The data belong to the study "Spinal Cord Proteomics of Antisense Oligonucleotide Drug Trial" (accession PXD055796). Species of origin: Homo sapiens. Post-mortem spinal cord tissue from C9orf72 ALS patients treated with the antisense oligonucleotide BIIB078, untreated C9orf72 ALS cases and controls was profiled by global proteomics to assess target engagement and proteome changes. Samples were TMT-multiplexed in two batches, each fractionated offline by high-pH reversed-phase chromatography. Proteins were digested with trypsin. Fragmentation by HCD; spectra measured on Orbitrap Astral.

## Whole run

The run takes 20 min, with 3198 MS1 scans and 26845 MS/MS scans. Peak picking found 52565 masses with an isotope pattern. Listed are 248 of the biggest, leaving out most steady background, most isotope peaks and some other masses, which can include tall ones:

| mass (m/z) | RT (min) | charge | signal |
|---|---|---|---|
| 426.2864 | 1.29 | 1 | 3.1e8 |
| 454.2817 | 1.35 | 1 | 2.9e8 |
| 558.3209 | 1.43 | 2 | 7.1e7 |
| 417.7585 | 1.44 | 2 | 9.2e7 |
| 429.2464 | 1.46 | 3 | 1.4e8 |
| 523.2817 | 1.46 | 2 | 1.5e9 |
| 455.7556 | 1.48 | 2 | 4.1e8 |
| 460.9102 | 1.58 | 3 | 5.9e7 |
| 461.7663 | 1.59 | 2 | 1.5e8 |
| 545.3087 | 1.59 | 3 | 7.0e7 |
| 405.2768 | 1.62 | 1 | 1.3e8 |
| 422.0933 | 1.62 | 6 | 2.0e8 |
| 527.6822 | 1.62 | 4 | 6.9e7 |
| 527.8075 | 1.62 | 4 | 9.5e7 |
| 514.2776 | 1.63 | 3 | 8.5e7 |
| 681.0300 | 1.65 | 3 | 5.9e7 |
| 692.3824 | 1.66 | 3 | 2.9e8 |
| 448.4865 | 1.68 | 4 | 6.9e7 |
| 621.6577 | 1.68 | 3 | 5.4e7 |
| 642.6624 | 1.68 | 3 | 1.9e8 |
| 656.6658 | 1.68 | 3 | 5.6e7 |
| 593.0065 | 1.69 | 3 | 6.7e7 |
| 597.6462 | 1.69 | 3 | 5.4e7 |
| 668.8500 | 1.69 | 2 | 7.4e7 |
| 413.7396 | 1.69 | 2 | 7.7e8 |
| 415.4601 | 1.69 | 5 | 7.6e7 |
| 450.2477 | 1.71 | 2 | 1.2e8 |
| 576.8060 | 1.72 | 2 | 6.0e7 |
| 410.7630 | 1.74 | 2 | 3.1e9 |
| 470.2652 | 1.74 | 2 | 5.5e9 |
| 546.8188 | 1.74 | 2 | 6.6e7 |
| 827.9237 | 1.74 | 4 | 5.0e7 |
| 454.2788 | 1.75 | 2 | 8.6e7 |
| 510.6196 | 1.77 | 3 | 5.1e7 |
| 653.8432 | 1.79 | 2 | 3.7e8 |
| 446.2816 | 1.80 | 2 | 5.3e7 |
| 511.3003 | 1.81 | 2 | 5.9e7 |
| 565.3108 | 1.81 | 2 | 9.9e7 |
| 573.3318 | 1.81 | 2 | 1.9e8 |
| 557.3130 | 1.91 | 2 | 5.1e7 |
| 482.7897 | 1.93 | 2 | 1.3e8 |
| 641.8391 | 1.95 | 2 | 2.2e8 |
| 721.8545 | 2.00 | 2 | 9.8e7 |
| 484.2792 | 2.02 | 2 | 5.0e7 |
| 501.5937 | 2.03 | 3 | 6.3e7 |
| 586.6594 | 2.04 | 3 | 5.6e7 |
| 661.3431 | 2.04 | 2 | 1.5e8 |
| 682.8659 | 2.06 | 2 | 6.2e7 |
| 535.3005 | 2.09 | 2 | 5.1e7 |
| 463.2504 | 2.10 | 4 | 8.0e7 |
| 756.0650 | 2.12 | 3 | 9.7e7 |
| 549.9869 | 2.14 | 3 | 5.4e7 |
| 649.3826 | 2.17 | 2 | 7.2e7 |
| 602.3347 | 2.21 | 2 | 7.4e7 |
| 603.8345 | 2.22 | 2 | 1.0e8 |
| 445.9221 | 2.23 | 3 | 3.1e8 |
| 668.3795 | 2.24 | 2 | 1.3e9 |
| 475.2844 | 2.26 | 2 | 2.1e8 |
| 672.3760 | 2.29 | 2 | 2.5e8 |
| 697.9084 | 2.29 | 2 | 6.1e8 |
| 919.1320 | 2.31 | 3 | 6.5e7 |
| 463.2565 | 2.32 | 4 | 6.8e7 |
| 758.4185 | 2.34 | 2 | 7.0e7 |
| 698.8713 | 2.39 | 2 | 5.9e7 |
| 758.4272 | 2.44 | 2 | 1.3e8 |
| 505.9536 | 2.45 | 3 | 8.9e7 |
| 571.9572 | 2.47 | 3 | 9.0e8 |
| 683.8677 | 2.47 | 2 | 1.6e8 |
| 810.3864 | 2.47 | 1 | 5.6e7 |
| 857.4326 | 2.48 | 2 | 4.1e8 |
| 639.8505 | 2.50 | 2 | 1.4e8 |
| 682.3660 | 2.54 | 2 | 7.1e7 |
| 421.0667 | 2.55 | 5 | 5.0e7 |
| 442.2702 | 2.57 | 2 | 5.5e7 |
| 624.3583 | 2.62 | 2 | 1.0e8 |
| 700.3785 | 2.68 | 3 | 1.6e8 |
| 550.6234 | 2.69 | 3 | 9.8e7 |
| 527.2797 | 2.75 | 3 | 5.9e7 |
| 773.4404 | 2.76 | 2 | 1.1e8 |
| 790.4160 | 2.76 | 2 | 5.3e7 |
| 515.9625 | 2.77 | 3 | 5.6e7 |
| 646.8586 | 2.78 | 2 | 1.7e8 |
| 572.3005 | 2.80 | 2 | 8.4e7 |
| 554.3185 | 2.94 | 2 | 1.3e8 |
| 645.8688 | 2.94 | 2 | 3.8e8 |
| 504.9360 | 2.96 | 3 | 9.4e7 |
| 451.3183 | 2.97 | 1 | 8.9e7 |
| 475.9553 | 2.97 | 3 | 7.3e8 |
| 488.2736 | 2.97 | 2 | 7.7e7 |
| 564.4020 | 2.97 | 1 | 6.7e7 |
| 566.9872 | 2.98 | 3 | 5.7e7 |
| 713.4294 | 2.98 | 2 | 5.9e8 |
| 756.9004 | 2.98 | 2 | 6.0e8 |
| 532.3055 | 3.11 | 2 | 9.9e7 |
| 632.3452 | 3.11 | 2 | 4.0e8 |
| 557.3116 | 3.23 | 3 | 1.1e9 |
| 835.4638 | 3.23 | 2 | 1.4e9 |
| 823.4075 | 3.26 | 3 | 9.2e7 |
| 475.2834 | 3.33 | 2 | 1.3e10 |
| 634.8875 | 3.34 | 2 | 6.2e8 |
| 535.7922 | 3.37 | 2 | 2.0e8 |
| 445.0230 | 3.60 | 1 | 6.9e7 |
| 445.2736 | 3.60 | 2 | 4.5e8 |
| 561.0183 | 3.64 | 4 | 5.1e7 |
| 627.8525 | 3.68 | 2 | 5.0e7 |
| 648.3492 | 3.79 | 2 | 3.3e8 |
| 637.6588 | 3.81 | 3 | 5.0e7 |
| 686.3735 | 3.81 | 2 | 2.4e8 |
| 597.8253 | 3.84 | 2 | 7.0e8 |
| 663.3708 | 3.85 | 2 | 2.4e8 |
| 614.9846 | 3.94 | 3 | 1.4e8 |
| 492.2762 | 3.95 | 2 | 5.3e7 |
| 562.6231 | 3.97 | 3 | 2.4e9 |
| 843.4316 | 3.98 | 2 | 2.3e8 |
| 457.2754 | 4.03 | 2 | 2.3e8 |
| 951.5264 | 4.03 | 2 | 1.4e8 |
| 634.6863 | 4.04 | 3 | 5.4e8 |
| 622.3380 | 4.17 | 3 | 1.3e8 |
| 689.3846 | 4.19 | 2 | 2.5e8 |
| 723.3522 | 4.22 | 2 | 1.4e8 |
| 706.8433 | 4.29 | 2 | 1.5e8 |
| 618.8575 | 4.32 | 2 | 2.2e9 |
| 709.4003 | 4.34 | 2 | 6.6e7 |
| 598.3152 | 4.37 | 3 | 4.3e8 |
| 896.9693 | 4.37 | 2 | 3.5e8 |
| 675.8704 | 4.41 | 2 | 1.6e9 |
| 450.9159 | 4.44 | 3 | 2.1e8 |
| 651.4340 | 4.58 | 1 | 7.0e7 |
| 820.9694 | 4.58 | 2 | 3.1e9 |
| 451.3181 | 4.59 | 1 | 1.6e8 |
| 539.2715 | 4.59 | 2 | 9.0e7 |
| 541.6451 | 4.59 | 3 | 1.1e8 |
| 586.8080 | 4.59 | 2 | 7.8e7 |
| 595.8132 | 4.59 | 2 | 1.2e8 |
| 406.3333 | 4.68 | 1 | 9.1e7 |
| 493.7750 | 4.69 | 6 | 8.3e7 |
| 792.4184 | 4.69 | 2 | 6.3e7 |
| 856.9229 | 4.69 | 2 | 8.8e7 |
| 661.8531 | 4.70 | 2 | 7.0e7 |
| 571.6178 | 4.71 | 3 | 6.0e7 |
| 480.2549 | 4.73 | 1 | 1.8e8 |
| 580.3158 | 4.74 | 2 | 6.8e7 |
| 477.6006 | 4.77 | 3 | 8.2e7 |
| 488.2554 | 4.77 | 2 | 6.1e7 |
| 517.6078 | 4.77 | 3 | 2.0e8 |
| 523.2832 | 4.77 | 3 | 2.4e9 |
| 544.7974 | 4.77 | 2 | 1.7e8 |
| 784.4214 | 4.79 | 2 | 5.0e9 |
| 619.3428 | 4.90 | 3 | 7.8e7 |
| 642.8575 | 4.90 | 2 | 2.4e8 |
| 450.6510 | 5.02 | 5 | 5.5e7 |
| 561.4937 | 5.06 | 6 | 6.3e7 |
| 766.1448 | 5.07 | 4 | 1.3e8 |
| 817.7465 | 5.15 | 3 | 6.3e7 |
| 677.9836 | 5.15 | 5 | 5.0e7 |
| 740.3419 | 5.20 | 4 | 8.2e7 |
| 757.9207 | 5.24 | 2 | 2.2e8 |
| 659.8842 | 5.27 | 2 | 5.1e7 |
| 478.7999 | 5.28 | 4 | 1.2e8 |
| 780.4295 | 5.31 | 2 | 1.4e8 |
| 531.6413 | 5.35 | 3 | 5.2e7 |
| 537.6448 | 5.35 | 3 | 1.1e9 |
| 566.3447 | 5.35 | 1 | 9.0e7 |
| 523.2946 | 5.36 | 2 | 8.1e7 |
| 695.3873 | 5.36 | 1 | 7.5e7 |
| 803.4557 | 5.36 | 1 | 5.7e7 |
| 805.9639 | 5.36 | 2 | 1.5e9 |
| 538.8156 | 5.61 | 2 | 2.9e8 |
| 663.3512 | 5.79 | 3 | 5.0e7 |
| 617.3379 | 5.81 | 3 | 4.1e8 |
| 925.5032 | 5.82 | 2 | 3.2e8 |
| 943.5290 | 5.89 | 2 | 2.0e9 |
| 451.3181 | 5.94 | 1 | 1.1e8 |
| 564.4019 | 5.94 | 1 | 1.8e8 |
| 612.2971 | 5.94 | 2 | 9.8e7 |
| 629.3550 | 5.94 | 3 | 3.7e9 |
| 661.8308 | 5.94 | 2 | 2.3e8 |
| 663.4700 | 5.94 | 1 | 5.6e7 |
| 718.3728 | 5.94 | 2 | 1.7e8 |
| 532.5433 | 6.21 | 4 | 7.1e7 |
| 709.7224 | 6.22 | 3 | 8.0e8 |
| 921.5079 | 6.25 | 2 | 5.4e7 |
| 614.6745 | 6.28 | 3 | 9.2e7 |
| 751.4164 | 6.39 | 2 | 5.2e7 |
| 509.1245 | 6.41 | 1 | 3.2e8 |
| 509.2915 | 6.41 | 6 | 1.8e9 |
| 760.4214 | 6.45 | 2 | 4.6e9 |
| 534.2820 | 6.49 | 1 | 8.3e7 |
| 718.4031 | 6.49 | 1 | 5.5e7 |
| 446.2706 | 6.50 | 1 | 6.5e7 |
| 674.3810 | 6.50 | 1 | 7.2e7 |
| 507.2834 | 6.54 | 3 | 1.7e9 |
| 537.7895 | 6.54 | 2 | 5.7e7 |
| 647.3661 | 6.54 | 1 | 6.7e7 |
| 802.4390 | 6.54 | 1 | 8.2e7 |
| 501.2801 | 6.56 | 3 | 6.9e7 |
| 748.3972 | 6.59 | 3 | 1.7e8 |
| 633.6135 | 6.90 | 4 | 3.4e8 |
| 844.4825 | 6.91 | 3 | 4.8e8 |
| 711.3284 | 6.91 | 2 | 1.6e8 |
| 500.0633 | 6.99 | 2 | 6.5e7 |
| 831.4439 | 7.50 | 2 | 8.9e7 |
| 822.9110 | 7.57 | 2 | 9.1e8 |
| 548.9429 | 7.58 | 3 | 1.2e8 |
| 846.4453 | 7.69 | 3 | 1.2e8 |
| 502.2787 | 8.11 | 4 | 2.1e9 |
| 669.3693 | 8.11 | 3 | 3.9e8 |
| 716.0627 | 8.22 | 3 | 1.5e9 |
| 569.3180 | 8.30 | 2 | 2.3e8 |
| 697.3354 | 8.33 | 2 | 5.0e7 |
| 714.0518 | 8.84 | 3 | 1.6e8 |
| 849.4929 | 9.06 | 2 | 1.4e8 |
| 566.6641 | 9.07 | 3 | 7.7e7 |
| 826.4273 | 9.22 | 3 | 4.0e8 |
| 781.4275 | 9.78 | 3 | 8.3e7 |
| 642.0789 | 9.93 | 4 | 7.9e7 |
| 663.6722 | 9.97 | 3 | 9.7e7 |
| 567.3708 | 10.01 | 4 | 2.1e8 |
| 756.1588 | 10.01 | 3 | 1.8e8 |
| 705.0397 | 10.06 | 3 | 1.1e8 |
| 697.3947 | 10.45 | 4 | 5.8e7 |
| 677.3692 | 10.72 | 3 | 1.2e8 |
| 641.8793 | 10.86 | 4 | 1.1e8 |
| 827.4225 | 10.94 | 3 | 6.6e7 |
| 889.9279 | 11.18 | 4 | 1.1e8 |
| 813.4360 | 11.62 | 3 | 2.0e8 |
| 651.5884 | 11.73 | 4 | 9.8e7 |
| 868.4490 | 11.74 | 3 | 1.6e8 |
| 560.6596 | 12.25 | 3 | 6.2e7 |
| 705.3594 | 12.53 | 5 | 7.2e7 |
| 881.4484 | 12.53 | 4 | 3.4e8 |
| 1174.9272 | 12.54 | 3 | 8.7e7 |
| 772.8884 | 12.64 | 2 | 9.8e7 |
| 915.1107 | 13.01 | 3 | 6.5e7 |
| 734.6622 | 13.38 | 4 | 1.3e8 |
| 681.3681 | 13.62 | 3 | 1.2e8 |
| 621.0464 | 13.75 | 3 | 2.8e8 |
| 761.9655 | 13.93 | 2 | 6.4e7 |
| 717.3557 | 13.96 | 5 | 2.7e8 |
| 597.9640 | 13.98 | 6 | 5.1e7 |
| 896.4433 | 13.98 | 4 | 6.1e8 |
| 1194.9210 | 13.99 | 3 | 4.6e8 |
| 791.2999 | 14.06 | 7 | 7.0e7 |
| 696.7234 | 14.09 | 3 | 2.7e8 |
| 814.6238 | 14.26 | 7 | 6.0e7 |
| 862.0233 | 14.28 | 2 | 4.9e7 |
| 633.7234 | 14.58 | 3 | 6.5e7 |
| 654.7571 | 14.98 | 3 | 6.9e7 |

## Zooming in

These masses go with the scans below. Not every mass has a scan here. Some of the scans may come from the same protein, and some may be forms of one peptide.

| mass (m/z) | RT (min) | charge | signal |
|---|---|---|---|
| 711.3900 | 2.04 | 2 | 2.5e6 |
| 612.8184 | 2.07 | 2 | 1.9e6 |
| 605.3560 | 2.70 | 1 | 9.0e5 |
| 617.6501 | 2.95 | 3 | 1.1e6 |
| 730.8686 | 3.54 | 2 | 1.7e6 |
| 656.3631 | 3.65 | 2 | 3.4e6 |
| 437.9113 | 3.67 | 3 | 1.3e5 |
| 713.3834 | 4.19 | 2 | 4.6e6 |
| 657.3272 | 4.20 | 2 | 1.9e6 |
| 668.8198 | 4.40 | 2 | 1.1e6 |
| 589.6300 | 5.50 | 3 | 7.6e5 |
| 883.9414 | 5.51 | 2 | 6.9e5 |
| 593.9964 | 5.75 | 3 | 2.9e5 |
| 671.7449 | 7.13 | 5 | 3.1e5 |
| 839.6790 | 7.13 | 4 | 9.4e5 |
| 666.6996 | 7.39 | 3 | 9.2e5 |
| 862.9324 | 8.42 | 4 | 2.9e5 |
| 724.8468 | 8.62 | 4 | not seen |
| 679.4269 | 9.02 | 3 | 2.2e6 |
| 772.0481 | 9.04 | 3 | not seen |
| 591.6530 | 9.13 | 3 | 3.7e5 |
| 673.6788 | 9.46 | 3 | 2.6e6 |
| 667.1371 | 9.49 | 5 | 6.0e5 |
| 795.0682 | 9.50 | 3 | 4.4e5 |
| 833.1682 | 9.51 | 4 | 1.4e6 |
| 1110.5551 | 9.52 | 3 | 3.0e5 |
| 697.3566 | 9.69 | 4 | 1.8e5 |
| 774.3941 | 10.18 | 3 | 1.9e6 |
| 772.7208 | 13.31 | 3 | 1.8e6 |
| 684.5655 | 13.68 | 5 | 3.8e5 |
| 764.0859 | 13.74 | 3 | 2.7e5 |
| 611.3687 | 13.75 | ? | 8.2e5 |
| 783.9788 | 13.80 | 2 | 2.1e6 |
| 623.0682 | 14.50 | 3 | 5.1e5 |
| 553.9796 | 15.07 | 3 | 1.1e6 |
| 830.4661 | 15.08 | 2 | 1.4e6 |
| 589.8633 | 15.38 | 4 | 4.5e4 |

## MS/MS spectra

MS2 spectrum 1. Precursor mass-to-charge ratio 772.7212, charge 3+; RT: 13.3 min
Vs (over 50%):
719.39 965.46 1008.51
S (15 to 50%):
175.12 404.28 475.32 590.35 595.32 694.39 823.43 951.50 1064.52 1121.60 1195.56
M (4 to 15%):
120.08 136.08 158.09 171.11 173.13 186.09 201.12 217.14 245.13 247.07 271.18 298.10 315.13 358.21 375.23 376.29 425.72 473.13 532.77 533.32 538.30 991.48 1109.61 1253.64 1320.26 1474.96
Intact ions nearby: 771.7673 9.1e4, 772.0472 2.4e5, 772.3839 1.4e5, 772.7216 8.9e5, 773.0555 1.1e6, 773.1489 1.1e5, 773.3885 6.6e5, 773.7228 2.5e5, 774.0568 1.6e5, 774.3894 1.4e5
Interpreted peaks: 175.12 -> y1 +R, 375.23 -> y3 +SI, 538.30 -> y4 +Y, 595.32 -> y5 +G, 694.39 -> y6 +V, 823.43 -> y7 +E, 951.50 -> y8 +Q, 1008.51 -> y9 +G, 1121.60 -> y10 +L, 404.28 -> b1 +[TMTpro]-V, 475.32 -> b2 +A, 590.35 -> b3 +D, 719.39 -> b4 +E, 965.46 -> b6 +MD, 1064.52 -> b7 +V, 1195.56 -> b8 +M, 158.09 -> y1-NH3, 271.18 -> y2-NH3, 358.21 -> y3-NH3, 991.48 -> y9-NH3, 376.29 -> a1, 171.11 -> int(LG), 173.13 -> int(SI-CO), 186.09 -> int(GQ), 201.12 -> int(SI), 217.14 -> int(ML-CO), 245.13 -> int(ML), 247.07 -> int(MD), 315.13 -> int(GQE), 136.08 -> imm(Y)
Peptide: [TMTpro]-VADEMDVMLGQEVGYSIR
Confidence: 99%
From: ATP-dependent RNA helicase DHX15 (DHX15, O43143)

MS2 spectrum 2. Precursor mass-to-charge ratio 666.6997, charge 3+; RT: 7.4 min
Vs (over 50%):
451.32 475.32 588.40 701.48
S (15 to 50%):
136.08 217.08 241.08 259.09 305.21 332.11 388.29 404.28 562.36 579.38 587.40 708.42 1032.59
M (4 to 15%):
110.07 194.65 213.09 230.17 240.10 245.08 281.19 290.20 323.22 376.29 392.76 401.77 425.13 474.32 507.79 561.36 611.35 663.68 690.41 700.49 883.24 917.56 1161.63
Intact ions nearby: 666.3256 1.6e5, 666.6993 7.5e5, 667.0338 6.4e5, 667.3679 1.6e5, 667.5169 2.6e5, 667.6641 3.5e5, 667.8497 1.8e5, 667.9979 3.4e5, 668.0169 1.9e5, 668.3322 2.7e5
Interpreted peaks: 451.32 -> y1 +K[TMTpro], 579.38 -> y2 +Q, 290.20 -> y2^2, 708.42 -> y3 +E, 404.28 -> b1 +[TMTpro]-V, 475.32 -> b2 +A, 588.40 -> b3 +I, 701.48 -> b4 +L, 917.56 -> b6 +TD, 1032.59 -> b7 +D, 1161.63 -> b8 +E, 562.36 -> y2-NH3, 690.41 -> y3-H2O, 376.29 -> a1, 217.08 -> int(TD), 241.08 -> int(EE-H2O), 245.08 -> int(DE), 259.09 -> int(EE), 332.11 -> int(TDD), 305.21 -> intact tag
Peptide: [TMTpro]-VAILTDDEEEQK[TMTpro]
Confidence: 99%
From: Major facilitator superfamily domain-containing protein 6 (MFSD6, Q6ZSS7)

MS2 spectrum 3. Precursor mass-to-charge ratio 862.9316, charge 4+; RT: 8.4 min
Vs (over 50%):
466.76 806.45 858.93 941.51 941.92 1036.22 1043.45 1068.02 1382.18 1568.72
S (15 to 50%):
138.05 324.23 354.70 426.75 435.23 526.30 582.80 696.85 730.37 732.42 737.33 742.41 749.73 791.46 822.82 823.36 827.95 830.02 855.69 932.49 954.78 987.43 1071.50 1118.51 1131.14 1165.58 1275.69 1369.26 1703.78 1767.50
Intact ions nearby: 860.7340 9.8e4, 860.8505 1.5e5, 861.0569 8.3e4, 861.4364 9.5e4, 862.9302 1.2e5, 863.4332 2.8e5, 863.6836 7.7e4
Interpreted peaks: 435.23 -> y3 +YPR, 823.36 -> y7, 1043.45 -> y9 +GY, 1568.72 -> y14, 732.42 -> b4, 1165.58 -> b8, 827.95 -> b10^2 +K[TMTpro]G, 932.49 -> b12-NH3^2
Peptide: [TMTpro]-VQAENDFGK[TMTpro]GPEPESVIGYSGEDYPR
Confidence: 90%
From: Neurofascin (NFASC, O94856)

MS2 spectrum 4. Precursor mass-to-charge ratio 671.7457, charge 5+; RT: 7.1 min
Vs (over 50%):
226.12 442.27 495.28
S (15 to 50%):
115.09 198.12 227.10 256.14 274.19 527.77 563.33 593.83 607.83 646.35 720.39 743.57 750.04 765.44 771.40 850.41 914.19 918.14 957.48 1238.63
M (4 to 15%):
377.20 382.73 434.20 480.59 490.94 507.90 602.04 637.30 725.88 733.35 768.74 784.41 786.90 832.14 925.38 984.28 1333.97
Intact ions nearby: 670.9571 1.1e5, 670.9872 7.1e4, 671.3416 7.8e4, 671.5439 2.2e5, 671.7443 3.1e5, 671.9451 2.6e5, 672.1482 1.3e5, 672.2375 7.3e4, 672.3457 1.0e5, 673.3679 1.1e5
Interpreted peaks: 274.19 -> y2 +VR, 771.40 -> y7, 957.48 -> y8 +W, 527.77 -> y9^2 +P, 1238.63 -> y11 +PS, 442.27 -> b1 +[TMTpro]-H, 382.73 -> b4^2 +PPQ, 495.28 -> b6^2 +PQ, 607.83 -> b8^2 +PQ, 720.39 -> b10^2 +PQ, 377.20 -> y7-H2O^2
Peptide: [TMTpro]-HPPQPQPQPQPQPQPEPSPWGPLDDVR at M+1
Confidence: 90%
From: Protein MMP24OS (MMP24OS, A0A0U1RRL7)

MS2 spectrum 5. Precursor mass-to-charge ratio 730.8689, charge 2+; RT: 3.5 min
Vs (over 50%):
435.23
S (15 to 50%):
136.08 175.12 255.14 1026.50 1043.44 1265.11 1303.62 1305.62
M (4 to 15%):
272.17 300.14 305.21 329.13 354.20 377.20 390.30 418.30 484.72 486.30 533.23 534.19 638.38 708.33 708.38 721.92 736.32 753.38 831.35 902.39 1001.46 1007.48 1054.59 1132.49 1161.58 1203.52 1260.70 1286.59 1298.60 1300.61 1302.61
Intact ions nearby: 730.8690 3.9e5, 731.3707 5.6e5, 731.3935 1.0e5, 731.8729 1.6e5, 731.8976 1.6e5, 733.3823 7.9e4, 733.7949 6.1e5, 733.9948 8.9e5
Interpreted peaks: 175.12 -> y1 +R, 272.17 -> y2 +P, 435.23 -> y3 +Y, 736.32 -> y6 +GED, 1043.44 -> y9 +GYS, 418.30 -> b1 +[TMTpro]-I, 638.38 -> b3 +GY, 1026.50 -> b7, 255.14 -> y2-NH3, 533.23 -> y4-NH3, 390.30 -> a1, 136.08 -> imm(Y), 305.21 -> intact tag
Peptide: [TMTpro]-IGYSGEDYPR
Confidence: 99%
From: Neurofascin (NFASC, O94856)

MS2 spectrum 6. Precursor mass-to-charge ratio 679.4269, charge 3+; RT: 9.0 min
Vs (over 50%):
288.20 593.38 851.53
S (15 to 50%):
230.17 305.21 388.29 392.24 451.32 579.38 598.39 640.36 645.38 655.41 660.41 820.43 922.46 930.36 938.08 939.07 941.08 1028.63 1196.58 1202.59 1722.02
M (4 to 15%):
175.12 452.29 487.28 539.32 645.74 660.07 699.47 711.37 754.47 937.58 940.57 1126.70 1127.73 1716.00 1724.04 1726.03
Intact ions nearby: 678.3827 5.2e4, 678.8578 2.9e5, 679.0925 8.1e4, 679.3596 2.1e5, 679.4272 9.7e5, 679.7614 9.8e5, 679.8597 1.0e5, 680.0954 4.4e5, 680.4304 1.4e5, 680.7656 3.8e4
Interpreted peaks: 451.32 -> y1 +K[TMTpro], 598.39 -> y2 +F, 655.41 -> y3 +G, 754.47 -> y4 +V, 851.53 -> y5 +P, 392.24 -> b1 +[TMTpro]-S, 539.32 -> b2 +F, 640.36 -> b3 +T, 593.38 -> b5^2 +IK[TMTpro], 305.21 -> intact tag
Peptide: [TMTpro]-SFTIK[TMTpro]PVGFK[TMTpro]
Confidence: 99%
From: Integrin beta-3 (ITGB3, P05106)

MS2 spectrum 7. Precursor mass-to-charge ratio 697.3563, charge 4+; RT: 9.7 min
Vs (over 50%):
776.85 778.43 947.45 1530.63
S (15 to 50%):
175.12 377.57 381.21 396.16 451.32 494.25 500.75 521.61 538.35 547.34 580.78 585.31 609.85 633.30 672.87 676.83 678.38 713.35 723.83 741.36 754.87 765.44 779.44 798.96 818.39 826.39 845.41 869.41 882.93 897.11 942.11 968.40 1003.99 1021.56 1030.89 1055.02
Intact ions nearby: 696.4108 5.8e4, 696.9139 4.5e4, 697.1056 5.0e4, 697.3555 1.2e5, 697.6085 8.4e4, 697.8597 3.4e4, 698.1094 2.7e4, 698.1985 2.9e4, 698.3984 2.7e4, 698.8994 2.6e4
Interpreted peaks: 175.12 -> y1 +R, 585.31 -> y6, 633.30 -> y11^2, 776.85 -> y14^2 +AES, 826.39 -> y15^2 +V, 882.93 -> y16^2 +I, 947.45 -> y17^2 +E, 1003.99 -> y18^2 +L, 547.34 -> b2 +[TMTpro]-LE, 678.38 -> b3 +M, 779.44 -> b4 +T, 1021.56 -> b6 +LE
Peptide: [TMTpro]-LEMTLEIVAESEHEERPAGQGR at M+1
Confidence: 90%
From: Dysferlin (DYSF, O75923)

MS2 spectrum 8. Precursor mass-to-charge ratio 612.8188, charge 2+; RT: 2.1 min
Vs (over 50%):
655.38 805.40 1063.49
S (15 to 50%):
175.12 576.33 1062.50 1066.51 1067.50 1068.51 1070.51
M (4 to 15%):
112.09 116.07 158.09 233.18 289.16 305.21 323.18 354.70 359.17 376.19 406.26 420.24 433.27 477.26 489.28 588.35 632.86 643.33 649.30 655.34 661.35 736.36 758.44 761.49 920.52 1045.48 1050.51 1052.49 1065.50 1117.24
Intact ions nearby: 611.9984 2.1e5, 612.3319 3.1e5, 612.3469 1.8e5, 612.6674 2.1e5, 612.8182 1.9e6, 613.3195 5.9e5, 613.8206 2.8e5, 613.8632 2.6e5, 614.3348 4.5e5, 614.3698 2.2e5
Interpreted peaks: 175.12 -> y1 +R, 289.16 -> y3 +GG, 376.19 -> y4 +S, 489.28 -> y5 +L, 649.30 -> y6 +C[Carbamidomethyl], 805.40 -> y8 +GV, 420.24 -> b1 +[TMTpro]-D, 477.26 -> b2 +G, 576.33 -> b3 +V, 736.36 -> b4 +C[Carbamidomethyl], 1050.51 -> b8, 158.09 -> y1-NH3, 359.17 -> y4-NH3, 112.09 -> imm(R-NH3), 305.21 -> intact tag
Peptide: [TMTpro]-DGVC[Carbamidomethyl]LSGGR
Confidence: 99%
From: Pre-B-cell leukemia transcription factor-interacting protein 1 (PBXIP1, Q96AQ6)

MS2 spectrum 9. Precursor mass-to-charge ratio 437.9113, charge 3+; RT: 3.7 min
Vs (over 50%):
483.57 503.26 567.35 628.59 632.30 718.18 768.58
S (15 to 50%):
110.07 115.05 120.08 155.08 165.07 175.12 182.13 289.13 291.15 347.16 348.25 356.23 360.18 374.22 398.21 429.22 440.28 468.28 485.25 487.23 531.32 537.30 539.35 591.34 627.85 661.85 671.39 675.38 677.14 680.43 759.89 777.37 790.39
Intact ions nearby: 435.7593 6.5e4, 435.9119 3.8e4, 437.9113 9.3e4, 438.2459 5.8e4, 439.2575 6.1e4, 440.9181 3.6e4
Interpreted peaks: 175.12 -> y1 +R, 374.22 -> y3 +AQ, 503.26 -> y4 +E, 632.30 -> y5 +E, 468.28 -> b1 +[TMTpro]-Y, 567.35 -> b2 +V, 680.43 -> b3 +L, 485.25 -> y4-H2O, 440.28 -> a1, 539.35 -> a2
Peptide: [TMTpro]-YVLEEAQR
Confidence: 99%
From: Oxysterol-binding protein-related protein 8 (OSBPL8, Q9BZF1)

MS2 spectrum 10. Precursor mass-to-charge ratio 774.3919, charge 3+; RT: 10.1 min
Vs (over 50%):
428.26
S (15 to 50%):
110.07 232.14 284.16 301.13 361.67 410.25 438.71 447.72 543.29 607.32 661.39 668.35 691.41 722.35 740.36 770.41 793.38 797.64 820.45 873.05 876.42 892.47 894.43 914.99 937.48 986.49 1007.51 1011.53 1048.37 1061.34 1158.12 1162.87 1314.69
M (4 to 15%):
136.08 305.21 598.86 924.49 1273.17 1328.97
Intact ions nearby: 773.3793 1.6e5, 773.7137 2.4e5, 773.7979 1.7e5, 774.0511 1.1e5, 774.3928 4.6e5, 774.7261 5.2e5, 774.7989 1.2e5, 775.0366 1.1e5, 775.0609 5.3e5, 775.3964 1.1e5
Interpreted peaks: no ion series assigned
Peptide: no confident match

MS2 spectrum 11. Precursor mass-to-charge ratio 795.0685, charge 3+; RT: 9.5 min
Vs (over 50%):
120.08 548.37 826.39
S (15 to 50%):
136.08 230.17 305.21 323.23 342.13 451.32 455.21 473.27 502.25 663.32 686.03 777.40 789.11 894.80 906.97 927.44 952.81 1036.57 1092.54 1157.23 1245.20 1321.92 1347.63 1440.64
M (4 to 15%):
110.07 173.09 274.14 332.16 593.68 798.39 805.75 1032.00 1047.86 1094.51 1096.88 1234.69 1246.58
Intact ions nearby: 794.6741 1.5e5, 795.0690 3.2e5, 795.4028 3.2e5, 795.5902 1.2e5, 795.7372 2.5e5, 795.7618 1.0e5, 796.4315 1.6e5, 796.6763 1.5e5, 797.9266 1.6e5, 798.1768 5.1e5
Interpreted peaks: 451.32 -> y1 +K[TMTpro], 548.37 -> y2 +P, 1036.57 -> y6, 663.32 -> b4, 826.39 -> b5 +Y, 927.44 -> b6 +T, 1246.58 -> b9 +FTA, 1347.63 -> b10 +T, 798.39 -> a5, 173.09 -> int(TA), 274.14 -> int(TAT), 342.13 -> int(PED), 120.08 -> imm(F), 136.08 -> imm(Y), 305.21 -> intact tag
Peptide: [TMTpro]-EDGGYTFTATPEDFPK[TMTpro]
Confidence: 90%
From: Transducin beta-like protein 2 (TBL2, Q9Y4P3)

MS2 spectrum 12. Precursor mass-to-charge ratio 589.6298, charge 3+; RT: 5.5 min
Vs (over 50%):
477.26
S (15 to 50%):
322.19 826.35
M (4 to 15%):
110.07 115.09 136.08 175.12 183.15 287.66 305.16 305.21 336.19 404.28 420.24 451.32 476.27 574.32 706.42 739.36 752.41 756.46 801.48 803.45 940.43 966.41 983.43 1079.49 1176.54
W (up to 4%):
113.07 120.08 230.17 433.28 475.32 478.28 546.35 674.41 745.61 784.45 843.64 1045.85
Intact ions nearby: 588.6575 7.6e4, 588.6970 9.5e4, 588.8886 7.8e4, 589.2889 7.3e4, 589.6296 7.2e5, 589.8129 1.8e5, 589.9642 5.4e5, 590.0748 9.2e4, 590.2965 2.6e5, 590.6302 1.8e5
Interpreted peaks: 175.12 -> y1 +R, 322.19 -> y2 +F, 826.35 -> y7, 983.43 -> y8 +R[Deamidated], 420.24 -> b1 +[TMTpro]-D, 477.26 -> b2 +G, 574.32 -> b3 +P, 784.45 -> b5 +PL, 305.16 -> y2-NH3, 966.41 -> y8-NH3, 1079.49 -> y9-NH3, 1176.54 -> y10-NH3, 756.46 -> a5, 120.08 -> imm(F), 305.21 -> intact tag
Peptide: [TMTpro]-DGPPLR[Deamidated]GSNMDFR
Confidence: 90%
From: Eukaryotic translation initiation factor 4H (EIF4H, Q15056)

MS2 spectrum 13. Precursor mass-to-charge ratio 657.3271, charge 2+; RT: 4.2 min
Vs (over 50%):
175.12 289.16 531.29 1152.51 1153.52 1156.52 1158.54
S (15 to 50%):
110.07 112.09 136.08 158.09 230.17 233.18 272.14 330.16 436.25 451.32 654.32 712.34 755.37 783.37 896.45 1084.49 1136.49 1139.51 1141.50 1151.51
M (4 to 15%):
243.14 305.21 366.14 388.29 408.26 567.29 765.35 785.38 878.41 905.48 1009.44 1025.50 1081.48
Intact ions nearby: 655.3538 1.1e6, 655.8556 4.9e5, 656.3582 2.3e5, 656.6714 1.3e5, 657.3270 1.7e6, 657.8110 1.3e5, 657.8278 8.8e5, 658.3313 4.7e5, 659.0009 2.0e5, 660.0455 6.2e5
Interpreted peaks: 175.12 -> y1 +R, 289.16 -> y2 +N, 531.29 -> y4 +LE, 878.41 -> y7 +MSE, 436.25 -> b1 +[TMTpro]-M, 567.29 -> b2 +M, 654.32 -> b3 +S, 783.37 -> b4 +E, 896.45 -> b5 +L, 1025.50 -> b6 +E, 158.09 -> y1-NH3, 272.14 -> y2-NH3, 765.35 -> b4-H2O, 408.26 -> a1, 755.37 -> a4, 330.16 -> int(SEL), 112.09 -> imm(R-NH3), 305.21 -> intact tag
Peptide: [TMTpro]-MMSELENR
Confidence: 99%
From: Adenylate kinase 4, mitochondrial (AK4, P27144)

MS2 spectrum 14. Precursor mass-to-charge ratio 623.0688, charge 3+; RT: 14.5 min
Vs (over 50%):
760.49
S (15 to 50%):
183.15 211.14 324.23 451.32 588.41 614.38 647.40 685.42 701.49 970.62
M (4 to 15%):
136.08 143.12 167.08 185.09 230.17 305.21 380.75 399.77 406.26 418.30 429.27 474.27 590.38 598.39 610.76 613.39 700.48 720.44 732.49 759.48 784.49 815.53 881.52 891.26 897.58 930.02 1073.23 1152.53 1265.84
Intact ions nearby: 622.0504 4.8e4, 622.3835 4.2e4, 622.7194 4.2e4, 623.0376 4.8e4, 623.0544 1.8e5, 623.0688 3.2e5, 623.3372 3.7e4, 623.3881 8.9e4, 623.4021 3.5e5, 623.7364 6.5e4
Interpreted peaks: 451.32 -> y1 +K[TMTpro], 614.38 -> y2 +Y, 685.42 -> y3 +A, 784.49 -> y4 +V, 897.58 -> y5 +L, 406.26 -> b1 +[TMTpro]-T, 590.38 -> b3 +LA, 647.40 -> b4 +G, 760.49 -> b5 +L, 970.62 -> b7 +PL, 732.49 -> a5, 183.15 -> int(LP-CO), 211.14 -> int(LP), 324.23 -> int(LPL), 136.08 -> imm(Y), 305.21 -> intact tag
Peptide: [TMTpro]-TLAGLPLLVAYK[TMTpro]
Confidence: 99%
From: Eukaryotic translation initiation factor 5B (EIF5B, O60841)

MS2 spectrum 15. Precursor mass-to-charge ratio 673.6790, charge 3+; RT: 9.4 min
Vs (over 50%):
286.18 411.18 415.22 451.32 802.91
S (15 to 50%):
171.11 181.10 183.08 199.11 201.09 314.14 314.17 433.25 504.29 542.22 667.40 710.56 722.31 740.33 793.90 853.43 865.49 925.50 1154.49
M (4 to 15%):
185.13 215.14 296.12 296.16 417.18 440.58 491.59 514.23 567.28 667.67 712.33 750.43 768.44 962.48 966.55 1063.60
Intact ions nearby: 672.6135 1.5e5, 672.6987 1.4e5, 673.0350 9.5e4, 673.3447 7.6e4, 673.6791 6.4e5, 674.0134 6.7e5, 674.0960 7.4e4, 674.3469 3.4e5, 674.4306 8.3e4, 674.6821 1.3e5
Interpreted peaks: 451.32 -> y1 +K[TMTpro], 667.40 -> y3 +TD, 768.44 -> y4 +T, 865.49 -> y5 +P, 433.25 -> y5^2, 966.55 -> y6 +T, 1063.60 -> y7 +P, 802.91 -> y12^2, 853.43 -> y13^2 +T, 201.09 -> b2 +[Acetyl]-SA, 314.17 -> b3 +L, 415.22 -> b4 +T, 750.43 -> y4-H2O, 793.90 -> y12-H2O^2, 183.08 -> b2-H2O, 296.16 -> b3-H2O, 286.18 -> a3, 667.67 -> p-H2O^3, 171.11 -> int(TP-CO), 181.10 -> int(TP-H2O), 185.13 -> int(AL), 199.11 -> int(TP), 215.14 -> int(LT), 296.12 -> int(PTD-H2O), 314.14 -> int(PTD), 411.18 -> int(PPTD), 542.22 -> int(PPTDM)
Peptide: [Acetyl]-SALTPPTDMPTPTTDK[TMTpro]
Confidence: 99%
From: Protein RUFY3 (RUFY3, Q7L099)

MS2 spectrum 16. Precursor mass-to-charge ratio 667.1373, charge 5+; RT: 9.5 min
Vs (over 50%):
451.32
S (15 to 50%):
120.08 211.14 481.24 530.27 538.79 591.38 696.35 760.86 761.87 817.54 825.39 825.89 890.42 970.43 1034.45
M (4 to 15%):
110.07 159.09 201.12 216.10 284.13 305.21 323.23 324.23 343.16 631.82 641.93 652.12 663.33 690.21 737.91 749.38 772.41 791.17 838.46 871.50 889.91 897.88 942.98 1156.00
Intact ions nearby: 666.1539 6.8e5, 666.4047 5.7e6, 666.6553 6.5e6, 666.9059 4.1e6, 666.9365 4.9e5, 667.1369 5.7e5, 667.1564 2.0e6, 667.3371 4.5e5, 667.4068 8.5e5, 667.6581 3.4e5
Interpreted peaks: 451.32 -> y1 +K[TMTpro], 838.46 -> b4, 538.79 -> b6^2 +TH, 631.82 -> b7^2 +W, 696.35 -> b8^2 +E, 760.86 -> b9^2 +E, 825.39 -> b10^2 +E, 889.91 -> b11^2 +E, 1034.45 -> b13^2 +C[Carbamidomethyl]Q[Deamidated], 1156.00 -> b15^2 +QD, 530.27 -> b6-NH3^2, 663.33 -> p-NH3^5, 201.12 -> int(SL), 343.16 -> int(QDV), 110.07 -> imm(H), 159.09 -> imm(W), 305.21 -> intact tag, 825.89 -> b10^2 13C, 890.42 -> b11^2 13C
Peptide: [TMTpro]-EYLQTHWEEEEC[Carbamidomethyl]Q[Deamidated]QDVSLLRK[TMTpro] at M+2
Confidence: 35%
Close rivals: [TMTpro]-EYLQTHWEEEEC[Carbamidomethyl]QQ[Deamidated]DVSLLRK[TMTpro] at M+2 (25%)
From: Enolase-phosphatase E1 (ENOPH1, Q9UHY7), if the peptide is right

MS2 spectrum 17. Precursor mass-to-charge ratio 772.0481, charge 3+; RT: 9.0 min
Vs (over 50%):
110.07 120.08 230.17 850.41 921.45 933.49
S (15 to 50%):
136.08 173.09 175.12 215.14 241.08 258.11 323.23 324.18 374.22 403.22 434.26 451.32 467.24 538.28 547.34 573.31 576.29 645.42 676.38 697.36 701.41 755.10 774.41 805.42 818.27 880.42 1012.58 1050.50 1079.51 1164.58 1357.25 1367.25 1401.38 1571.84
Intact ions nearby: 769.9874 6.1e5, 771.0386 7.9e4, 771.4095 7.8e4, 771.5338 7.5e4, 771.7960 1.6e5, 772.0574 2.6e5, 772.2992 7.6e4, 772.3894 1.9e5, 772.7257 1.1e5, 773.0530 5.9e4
Interpreted peaks: no ion series assigned
Peptide: no reliable match

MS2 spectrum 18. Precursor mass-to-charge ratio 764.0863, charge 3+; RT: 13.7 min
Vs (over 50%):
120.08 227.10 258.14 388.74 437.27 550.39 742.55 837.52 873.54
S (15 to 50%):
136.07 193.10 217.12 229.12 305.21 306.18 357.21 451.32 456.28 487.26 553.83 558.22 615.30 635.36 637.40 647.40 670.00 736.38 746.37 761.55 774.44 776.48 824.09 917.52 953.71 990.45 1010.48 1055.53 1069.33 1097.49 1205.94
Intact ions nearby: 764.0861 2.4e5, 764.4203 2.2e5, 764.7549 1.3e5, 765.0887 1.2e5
Interpreted peaks: 451.32 -> y1 +K[TMTpro], 550.39 -> y2 +V, 776.48 -> y4 +PE, 388.74 -> y4^2, 873.54 -> y5 +P, 437.27 -> y5^2, 258.14 -> b3 +SGL, 357.21 -> b4 +V, 456.28 -> b5 +V, 120.08 -> imm(F), 305.21 -> intact tag
Peptide: SGLVVEEDLFNTLPPEVK[TMTpro]
Confidence: 90%
From: Volume-regulated anion channel subunit LRRC8A (LRRC8A, Q8IWT6)

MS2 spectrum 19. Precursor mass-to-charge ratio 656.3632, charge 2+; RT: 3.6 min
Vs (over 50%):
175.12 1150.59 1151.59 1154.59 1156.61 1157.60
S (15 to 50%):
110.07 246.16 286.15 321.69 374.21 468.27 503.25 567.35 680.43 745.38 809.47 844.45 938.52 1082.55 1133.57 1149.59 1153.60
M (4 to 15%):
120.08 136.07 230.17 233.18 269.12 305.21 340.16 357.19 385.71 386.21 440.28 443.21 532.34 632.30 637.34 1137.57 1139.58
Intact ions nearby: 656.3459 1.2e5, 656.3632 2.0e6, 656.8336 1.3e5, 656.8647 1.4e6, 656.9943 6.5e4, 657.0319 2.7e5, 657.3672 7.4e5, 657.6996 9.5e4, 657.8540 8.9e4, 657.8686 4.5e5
Same neutral mass as scan 9, in a different charge state and at about the same time. Shared peaks include scan 9's b1, b2, b3, y1, y3, y4 and y5.
Interpreted peaks: 175.12 -> y1 +R, 374.21 -> y3 +AQ, 503.25 -> y4 +E, 632.30 -> y5 +E, 745.38 -> y6 +L, 844.45 -> y7 +V, 468.27 -> b1 +[TMTpro]-Y, 567.35 -> b2 +V, 680.43 -> b3 +L, 809.47 -> b4 +E, 938.52 -> b5 +E, 286.15 -> y2-NH3, 357.19 -> y3-NH3, 440.28 -> a1, 443.21 -> int(LEEA), 136.07 -> imm(Y), 305.21 -> intact tag
Peptide: [TMTpro]-YVLEEAQR
Confidence: 99%
From: Oxysterol-binding protein-related protein 8 (OSBPL8, Q9BZF1)

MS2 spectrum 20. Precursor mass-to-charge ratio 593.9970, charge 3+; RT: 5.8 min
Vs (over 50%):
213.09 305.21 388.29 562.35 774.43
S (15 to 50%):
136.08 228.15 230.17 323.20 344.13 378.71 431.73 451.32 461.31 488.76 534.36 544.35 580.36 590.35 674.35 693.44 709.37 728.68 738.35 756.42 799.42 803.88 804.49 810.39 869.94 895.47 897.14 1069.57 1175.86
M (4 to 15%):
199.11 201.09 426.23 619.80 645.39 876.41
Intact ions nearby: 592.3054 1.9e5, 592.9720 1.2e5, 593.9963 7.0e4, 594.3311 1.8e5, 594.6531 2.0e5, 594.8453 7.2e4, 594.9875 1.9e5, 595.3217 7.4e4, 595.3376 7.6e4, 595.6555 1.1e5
Interpreted peaks: 451.32 -> y1 +K[TMTpro], 580.36 -> y2 +E, 693.44 -> y3 +I, 562.35 -> y2-H2O, 136.08 -> imm(Y), 305.21 -> intact tag
Peptide: [TMTpro]-DPLM[Oxidation]YFIEK[TMTpro]
Confidence: 90%
From: Myomesin-2 (MYOM2, P54296)

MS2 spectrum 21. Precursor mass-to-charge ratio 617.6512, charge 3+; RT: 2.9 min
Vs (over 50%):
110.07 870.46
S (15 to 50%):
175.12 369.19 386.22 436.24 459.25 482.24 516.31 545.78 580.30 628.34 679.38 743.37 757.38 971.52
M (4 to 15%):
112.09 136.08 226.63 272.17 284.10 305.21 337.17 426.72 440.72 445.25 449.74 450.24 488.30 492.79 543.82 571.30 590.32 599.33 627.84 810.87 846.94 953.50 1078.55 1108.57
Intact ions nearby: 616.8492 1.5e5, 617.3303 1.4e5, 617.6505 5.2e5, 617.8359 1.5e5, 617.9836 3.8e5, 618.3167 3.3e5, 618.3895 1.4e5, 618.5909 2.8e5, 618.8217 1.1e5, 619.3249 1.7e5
Interpreted peaks: 175.12 -> y1 +R, 386.22 -> y3 +PN, 628.34 -> y5 +LE, 757.38 -> y6 +E, 870.46 -> y7 +I, 971.52 -> y8 +T, 1108.57 -> y9 +H, 580.30 -> b3 +[TMTpro]-M[Oxidation]GA, 743.37 -> b4 +Y, 440.72 -> b5^2 +H, 369.19 -> y3-NH3, 953.50 -> y8-H2O, 545.78 -> y9-H2O^2, 516.31 -> b3-CH4SO, 482.24 -> b6-H2O^2, 110.07 -> imm(H), 112.09 -> imm(R-NH3), 136.08 -> imm(Y), 305.21 -> intact tag
Peptide: [TMTpro]-M[Oxidation]GAYHTIELEPNR
Confidence: 99%
From: Protein pelota homolog (PELO, Q9BRX2)

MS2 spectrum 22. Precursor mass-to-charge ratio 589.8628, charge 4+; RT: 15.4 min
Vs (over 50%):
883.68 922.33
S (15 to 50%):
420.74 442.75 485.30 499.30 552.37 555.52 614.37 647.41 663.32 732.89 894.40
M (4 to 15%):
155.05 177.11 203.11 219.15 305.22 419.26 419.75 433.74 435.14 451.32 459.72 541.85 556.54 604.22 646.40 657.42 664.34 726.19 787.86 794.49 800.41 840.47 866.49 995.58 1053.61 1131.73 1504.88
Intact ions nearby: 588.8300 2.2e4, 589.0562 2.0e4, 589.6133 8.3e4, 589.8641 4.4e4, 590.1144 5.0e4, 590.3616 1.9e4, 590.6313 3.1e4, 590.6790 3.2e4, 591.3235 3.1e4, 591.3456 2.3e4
Interpreted peaks: 451.32 -> y1 +K[TMTpro], 552.37 -> y2 +T, 794.49 -> y4 +EL, 646.40 -> b3 +[TMTpro]-MPL, 442.75 -> b5^2 +HT, 499.30 -> b6^2 +I, 866.49 -> b5-H2O, 433.74 -> b5-H2O^2
Peptide: [TMTpro]-MPLHTIIPLLQELTK[TMTpro] at M+1
Confidence: 90%
From: WD repeat-containing protein 43 (WDR43, Q15061)

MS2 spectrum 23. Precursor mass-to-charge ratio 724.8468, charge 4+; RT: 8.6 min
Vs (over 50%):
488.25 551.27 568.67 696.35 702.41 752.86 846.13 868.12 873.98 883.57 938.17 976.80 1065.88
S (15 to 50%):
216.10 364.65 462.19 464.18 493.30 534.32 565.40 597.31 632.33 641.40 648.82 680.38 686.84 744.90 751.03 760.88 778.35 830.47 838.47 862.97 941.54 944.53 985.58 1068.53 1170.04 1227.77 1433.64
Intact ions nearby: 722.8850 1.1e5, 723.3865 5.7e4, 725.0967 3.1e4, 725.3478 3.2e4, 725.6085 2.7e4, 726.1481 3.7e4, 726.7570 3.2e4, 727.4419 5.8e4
Interpreted peaks: 702.41 -> y6, 830.47 -> y7 +Q, 597.31 -> b2 +[TMTpro]-EY, 838.47 -> b4 +LQ, 696.35 -> b8^2, 760.88 -> b9^2 +E, 551.27 -> y9-NH3^2
Peptide: [TMTpro]-EYLQTHWEEEEC[Carbamidomethyl]QQDVSLLR
Confidence: 90%
From: Enolase-phosphatase E1 (ENOPH1, Q9UHY7)

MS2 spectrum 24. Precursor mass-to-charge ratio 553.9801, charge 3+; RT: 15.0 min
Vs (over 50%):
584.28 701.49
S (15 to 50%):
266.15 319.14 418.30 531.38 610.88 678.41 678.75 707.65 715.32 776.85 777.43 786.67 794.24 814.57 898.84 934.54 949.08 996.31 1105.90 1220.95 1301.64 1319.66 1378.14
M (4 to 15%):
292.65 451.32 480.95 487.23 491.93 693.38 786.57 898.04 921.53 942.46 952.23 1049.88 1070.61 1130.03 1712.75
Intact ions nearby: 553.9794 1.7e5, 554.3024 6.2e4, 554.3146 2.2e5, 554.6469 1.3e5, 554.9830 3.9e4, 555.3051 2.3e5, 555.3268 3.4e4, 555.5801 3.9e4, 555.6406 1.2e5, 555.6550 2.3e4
Interpreted peaks: 319.14 -> y2 +HY, 487.23 -> y4 +PA, 584.28 -> y5 +P, 292.65 -> y5^2, 715.32 -> y6 +M, 418.30 -> b1 +[TMTpro]-L, 531.38 -> b2 +I, 701.49 -> b4 +LG, 814.57 -> b5 +L, 786.57 -> a5, 266.15 -> int(PPA)
Peptide: [TMTpro]-LILGLMMPPAHY
Confidence: 99%
From: Annexin A6 (ANXA6, P08133)

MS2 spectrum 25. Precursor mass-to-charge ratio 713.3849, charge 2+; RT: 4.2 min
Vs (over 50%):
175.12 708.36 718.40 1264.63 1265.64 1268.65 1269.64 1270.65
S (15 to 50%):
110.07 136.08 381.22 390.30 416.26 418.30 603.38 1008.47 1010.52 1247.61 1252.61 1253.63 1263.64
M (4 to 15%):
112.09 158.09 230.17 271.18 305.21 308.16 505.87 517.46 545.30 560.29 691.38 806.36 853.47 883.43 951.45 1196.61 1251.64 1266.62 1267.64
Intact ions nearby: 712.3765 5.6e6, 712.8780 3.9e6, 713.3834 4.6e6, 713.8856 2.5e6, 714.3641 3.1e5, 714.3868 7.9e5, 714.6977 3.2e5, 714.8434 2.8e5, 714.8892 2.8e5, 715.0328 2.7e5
Interpreted peaks: 175.12 -> y1 +R, 416.26 -> y3 +QL, 545.30 -> y4 +E, 708.36 -> y5 +Y, 951.45 -> y7 +QD, 1008.47 -> y8 +G, 418.30 -> b1 +[TMTpro]-L, 603.38 -> b3 +GQ, 718.40 -> b4 +D, 1010.52 -> b6 +YE, 1251.64 -> b8 +QL, 158.09 -> y1-NH3, 271.18 -> y2-NH3, 806.36 -> y6-NH3, 390.30 -> a1, 112.09 -> imm(R-NH3), 136.08 -> imm(Y), 305.21 -> intact tag
Peptide: [TMTpro]-LGQDYEQLR
Confidence: 99%
From: Calpain-1 catalytic subunit (CAPN1, P07384)

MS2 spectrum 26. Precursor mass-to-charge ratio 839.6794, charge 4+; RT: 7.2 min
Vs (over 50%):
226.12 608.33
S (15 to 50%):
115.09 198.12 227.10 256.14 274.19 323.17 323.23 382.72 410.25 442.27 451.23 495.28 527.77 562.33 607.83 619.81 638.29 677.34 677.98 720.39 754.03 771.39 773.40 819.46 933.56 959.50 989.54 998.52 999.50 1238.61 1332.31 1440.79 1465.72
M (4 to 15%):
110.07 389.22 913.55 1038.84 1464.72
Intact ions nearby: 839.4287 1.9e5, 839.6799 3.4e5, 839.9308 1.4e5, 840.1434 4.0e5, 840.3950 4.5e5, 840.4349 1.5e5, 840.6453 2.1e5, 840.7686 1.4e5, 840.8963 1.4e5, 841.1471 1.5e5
Interpreted peaks: 274.19 -> y2 +VR, 389.22 -> y3 +D, 771.39 -> y7, 527.77 -> y9^2 +PW, 1238.61 -> y11 +PS, 619.81 -> y11^2, 1464.72 -> y13 +PE, 442.27 -> b1 +[TMTpro]-H, 382.72 -> b4^2 +PPQ, 989.54 -> b6 +PQ, 495.28 -> b6^2, 607.83 -> b8^2 +PQ, 720.39 -> b10^2 +PQ, 323.17 -> int(PPQ), 110.07 -> imm(H), 608.33 -> b8^2 13C, 1465.72 -> y13 13C
Peptide: [TMTpro]-HPPQPQPQPQPQPQPEPSPWGPLDDVR at M+2
Confidence: 90%
From: Protein MMP24OS (MMP24OS, A0A0U1RRL7)

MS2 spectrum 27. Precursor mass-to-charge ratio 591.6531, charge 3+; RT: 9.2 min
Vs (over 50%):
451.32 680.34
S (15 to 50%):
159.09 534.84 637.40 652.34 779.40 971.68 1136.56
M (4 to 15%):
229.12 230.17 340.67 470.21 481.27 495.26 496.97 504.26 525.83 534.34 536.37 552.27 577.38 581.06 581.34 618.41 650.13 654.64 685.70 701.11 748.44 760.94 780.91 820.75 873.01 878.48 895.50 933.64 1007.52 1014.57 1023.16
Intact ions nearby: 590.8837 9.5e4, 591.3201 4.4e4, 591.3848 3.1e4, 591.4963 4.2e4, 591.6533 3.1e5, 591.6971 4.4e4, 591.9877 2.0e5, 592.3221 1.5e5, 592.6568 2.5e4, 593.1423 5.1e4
Interpreted peaks: 451.32 -> y1 +K[TMTpro], 637.40 -> y2 +W, 895.50 -> y4 +EE, 495.26 -> b2 +[TMTpro]-SC, 552.27 -> b3 +G, 680.34 -> b4 +Q, 779.40 -> b5 +V, 878.48 -> b6 +V, 1007.52 -> b7 +E, 1136.56 -> b8 +E, 748.44 -> y3-H2O, 652.34 -> a4, 229.12 -> int(VE), 159.09 -> imm(W)
Peptide: [TMTpro]-SCGQVVEEWK[TMTpro]
Confidence: 99%
From: Sodium/potassium-transporting ATPase subunit beta-2 (ATP1B2, P14415)

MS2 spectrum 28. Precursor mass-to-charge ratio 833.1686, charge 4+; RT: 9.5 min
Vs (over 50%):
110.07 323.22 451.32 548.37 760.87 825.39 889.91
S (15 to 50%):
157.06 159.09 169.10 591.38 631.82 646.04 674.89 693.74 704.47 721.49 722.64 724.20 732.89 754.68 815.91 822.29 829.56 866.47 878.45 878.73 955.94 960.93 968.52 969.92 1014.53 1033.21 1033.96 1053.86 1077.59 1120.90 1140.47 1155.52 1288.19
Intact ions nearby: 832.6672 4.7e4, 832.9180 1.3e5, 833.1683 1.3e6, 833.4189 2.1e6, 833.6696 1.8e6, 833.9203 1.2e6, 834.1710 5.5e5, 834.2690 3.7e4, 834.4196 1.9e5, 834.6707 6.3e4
Interpreted peaks: 451.32 -> y1 +K[TMTpro], 631.82 -> b7^2, 760.87 -> b9^2 +EE, 825.39 -> b10^2 +E, 889.91 -> b11^2 +E, 969.92 -> b12^2 +C[Carbamidomethyl], 1033.96 -> b13^2 +Q, 960.93 -> b12-H2O^2, 110.07 -> imm(H), 159.09 -> imm(W)
Peptide: [TMTpro]-EYLQTHWEEEEC[Carbamidomethyl]QQ[Deamidated]DVSLLRK[TMTpro]
Confidence: 20%
Close rivals: [TMTpro]-EYLQTHWEEEEC[Carbamidomethyl]Q[Deamidated]QDVSLLRK[TMTpro] (20%)
From: Enolase-phosphatase E1 (ENOPH1, Q9UHY7), if the peptide is right

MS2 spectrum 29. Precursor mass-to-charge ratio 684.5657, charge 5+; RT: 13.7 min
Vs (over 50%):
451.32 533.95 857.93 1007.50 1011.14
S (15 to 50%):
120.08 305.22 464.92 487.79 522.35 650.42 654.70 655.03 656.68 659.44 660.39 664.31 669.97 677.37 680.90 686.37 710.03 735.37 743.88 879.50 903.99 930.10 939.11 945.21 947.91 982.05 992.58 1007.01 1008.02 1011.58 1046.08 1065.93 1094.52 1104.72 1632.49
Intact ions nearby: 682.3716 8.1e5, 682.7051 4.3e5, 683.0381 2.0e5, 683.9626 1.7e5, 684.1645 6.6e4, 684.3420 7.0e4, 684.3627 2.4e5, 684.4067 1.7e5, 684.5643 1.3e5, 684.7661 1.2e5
Interpreted peaks: 451.32 -> y1 +K[TMTpro], 522.35 -> y2 +A, 650.42 -> y4 +GA, 686.37 -> b7^2, 743.88 -> b8^2 +D, 857.93 -> b10^2 +ID, 1007.50 -> b13^2 +LDA, 677.37 -> b7-H2O^2, 735.37 -> b8-NH3^2
Peptide: [TMTpro]-SEDSTK[TMTpro]DDIDLDALAAEIEGAGAAK[TMTpro] at M+1
Confidence: 90%
From: Eukaryotic translation initiation factor 5B (EIF5B, O60841)

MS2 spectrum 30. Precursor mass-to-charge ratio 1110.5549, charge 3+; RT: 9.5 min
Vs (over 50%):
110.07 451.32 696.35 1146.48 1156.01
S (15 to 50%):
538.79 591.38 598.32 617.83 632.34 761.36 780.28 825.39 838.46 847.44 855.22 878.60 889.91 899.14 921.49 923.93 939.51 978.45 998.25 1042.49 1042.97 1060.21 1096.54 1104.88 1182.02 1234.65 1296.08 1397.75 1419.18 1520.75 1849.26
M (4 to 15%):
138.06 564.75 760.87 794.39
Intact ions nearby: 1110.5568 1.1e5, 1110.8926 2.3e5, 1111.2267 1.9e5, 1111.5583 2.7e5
Interpreted peaks: 451.32 -> y1 +K[TMTpro], 838.46 -> b4, 939.51 -> b5 +T, 538.79 -> b6^2 +H, 696.35 -> b8^2 +WE, 760.87 -> b9^2 +E, 825.39 -> b10^2 +E, 889.91 -> b11^2 +E, 591.38 -> y2-NH3, 921.49 -> b5-H2O, 1146.48 -> b15-H2O^2, 1296.08 -> b18-H2O^2, 1104.88 -> p-NH3^3, 110.07 -> imm(H)
Peptide: [TMTpro]-EYLQTHWEEEEC[Carbamidomethyl]QQDVSLLR[Deamidated]K[TMTpro]
Confidence: 40%
From: Enolase-phosphatase E1 (ENOPH1, Q9UHY7), if the peptide is right

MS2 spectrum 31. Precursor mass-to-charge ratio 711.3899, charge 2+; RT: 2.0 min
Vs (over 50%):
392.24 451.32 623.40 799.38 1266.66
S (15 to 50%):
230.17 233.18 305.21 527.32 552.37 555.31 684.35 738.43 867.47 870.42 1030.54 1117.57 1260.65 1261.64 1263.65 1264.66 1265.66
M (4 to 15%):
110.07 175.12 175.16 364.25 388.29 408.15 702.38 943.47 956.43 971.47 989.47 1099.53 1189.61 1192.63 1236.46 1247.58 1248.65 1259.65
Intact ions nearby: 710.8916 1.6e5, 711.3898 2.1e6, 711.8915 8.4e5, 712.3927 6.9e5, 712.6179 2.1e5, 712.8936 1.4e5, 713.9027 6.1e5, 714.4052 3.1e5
Interpreted peaks: 451.32 -> y1 +K[TMTpro], 552.37 -> y2 +T, 623.40 -> y3 +A, 738.43 -> y4 +D, 867.47 -> y5 +E, 1030.54 -> y6 +Y, 392.24 -> b1 +[TMTpro]-S, 555.31 -> b2 +Y, 684.35 -> b3 +E, 799.38 -> b4 +D, 870.42 -> b5 +A, 971.47 -> b6 +T, 364.25 -> a1, 527.32 -> a2, 943.47 -> a6, 702.38 -> p-H2O^2, 305.21 -> intact tag
Peptide: [TMTpro]-SYEDATK[TMTpro]
Confidence: 99%
From: Replication protein A 70 kDa DNA-binding subunit (RPA1, P27694)

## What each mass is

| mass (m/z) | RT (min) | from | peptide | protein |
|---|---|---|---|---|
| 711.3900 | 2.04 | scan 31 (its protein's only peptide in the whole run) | [TMTpro]-SYEDATK[TMTpro] | RPA1 (rests on one peptide) |
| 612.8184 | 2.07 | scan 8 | [TMTpro]-DGVC[Carbamidomethyl]LSGGR | PBXIP1 |
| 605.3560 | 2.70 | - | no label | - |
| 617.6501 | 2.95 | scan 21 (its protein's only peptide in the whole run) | [TMTpro]-M[Oxidation]GAYHTIELEPNR | PELO (rests on one peptide) |
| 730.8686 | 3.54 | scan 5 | [TMTpro]-IGYSGEDYPR | NFASC |
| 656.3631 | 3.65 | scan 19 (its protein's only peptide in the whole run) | [TMTpro]-YVLEEAQR | OSBPL8 (rests on one peptide) |
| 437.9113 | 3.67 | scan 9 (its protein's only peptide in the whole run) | [TMTpro]-YVLEEAQR | OSBPL8 (rests on one peptide) |
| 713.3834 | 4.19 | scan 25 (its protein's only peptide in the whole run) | [TMTpro]-LGQDYEQLR | CAPN1 (rests on one peptide) |
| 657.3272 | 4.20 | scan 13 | [TMTpro]-MMSELENR | AK4 |
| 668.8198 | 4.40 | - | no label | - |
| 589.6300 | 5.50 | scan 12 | [TMTpro]-DGPPLR[Deamidated]GSNMDFR | EIF4H |
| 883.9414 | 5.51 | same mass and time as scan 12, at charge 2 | [TMTpro]-DGPPLR[Deamidated]GSNMDFR | EIF4H |
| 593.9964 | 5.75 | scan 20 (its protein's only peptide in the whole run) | [TMTpro]-DPLM[Oxidation]YFIEK[TMTpro] | MYOM2 (rests on one peptide) |
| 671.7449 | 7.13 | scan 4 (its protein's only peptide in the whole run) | [TMTpro]-HPPQPQPQPQPQPQPEPSPWGPLDDVR at M+1 | MMP24OS (rests on one peptide) |
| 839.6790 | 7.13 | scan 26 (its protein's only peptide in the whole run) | [TMTpro]-HPPQPQPQPQPQPQPEPSPWGPLDDVR at M+2 | MMP24OS (rests on one peptide) |
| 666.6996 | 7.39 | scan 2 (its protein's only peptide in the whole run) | [TMTpro]-VAILTDDEEEQK[TMTpro] | MFSD6 (rests on one peptide) |
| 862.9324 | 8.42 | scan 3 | [TMTpro]-VQAENDFGK[TMTpro]GPEPESVIGYSGEDYPR | NFASC |
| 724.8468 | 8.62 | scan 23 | [TMTpro]-EYLQTHWEEEEC[Carbamidomethyl]QQDVSLLR | ENOPH1 |
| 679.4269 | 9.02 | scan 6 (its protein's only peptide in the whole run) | [TMTpro]-SFTIK[TMTpro]PVGFK[TMTpro] | ITGB3 (rests on one peptide) |
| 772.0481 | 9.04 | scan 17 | no label | - |
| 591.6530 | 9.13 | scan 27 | [TMTpro]-SCGQVVEEWK[TMTpro] | ATP1B2 |
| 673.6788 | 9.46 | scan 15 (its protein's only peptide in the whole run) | [Acetyl]-SALTPPTDMPTPTTDK[TMTpro] | RUFY3 (rests on one peptide) |
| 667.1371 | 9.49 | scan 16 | [TMTpro]-EYLQTHWEEEEC[Carbamidomethyl]Q[Deamidated]QDVSLLRK[TMTpro] at M+2 (only a guess) | ENOPH1, if the peptide is right |
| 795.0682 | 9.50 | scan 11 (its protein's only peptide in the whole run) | [TMTpro]-EDGGYTFTATPEDFPK[TMTpro] | TBL2 (rests on one peptide) |
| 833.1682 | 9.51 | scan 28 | [TMTpro]-EYLQTHWEEEEC[Carbamidomethyl]QQ[Deamidated]DVSLLRK[TMTpro] (only a guess) | ENOPH1, if the peptide is right |
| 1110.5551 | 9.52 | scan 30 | [TMTpro]-EYLQTHWEEEEC[Carbamidomethyl]QQDVSLLR[Deamidated]K[TMTpro] (only a guess) | ENOPH1, if the peptide is right |
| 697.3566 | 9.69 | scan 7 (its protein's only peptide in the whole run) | [TMTpro]-LEMTLEIVAESEHEERPAGQGR at M+1 | DYSF (rests on one peptide) |
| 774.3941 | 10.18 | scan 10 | no label | - |
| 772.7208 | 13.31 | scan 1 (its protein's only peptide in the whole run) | [TMTpro]-VADEMDVMLGQEVGYSIR | DHX15 (rests on one peptide) |
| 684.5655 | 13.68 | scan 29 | [TMTpro]-SEDSTK[TMTpro]DDIDLDALAAEIEGAGAAK[TMTpro] at M+1 | EIF5B |
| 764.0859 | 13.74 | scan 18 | SGLVVEEDLFNTLPPEVK[TMTpro] | LRRC8A |
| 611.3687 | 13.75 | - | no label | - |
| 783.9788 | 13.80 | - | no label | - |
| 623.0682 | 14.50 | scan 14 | [TMTpro]-TLAGLPLLVAYK[TMTpro] | EIF5B |
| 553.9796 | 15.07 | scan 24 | [TMTpro]-LILGLMMPPAHY | ANXA6 |
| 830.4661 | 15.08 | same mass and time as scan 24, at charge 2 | [TMTpro]-LILGLMMPPAHY | ANXA6 |
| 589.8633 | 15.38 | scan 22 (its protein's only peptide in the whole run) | [TMTpro]-MPLHTIIPLLQELTK[TMTpro] at M+1 | WDR43 (rests on one peptide) |

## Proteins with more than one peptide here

- Scans 3 and 5: 2 peptides of Neurofascin (NFASC, O94856). These scans cover residues 801-826 of its 1347 residues.
- Scans 14 and 29: 2 peptides of Eukaryotic translation initiation factor 5B (EIF5B, O60841). These scans cover residues 9-33 and 941-952 of its 1220 residues.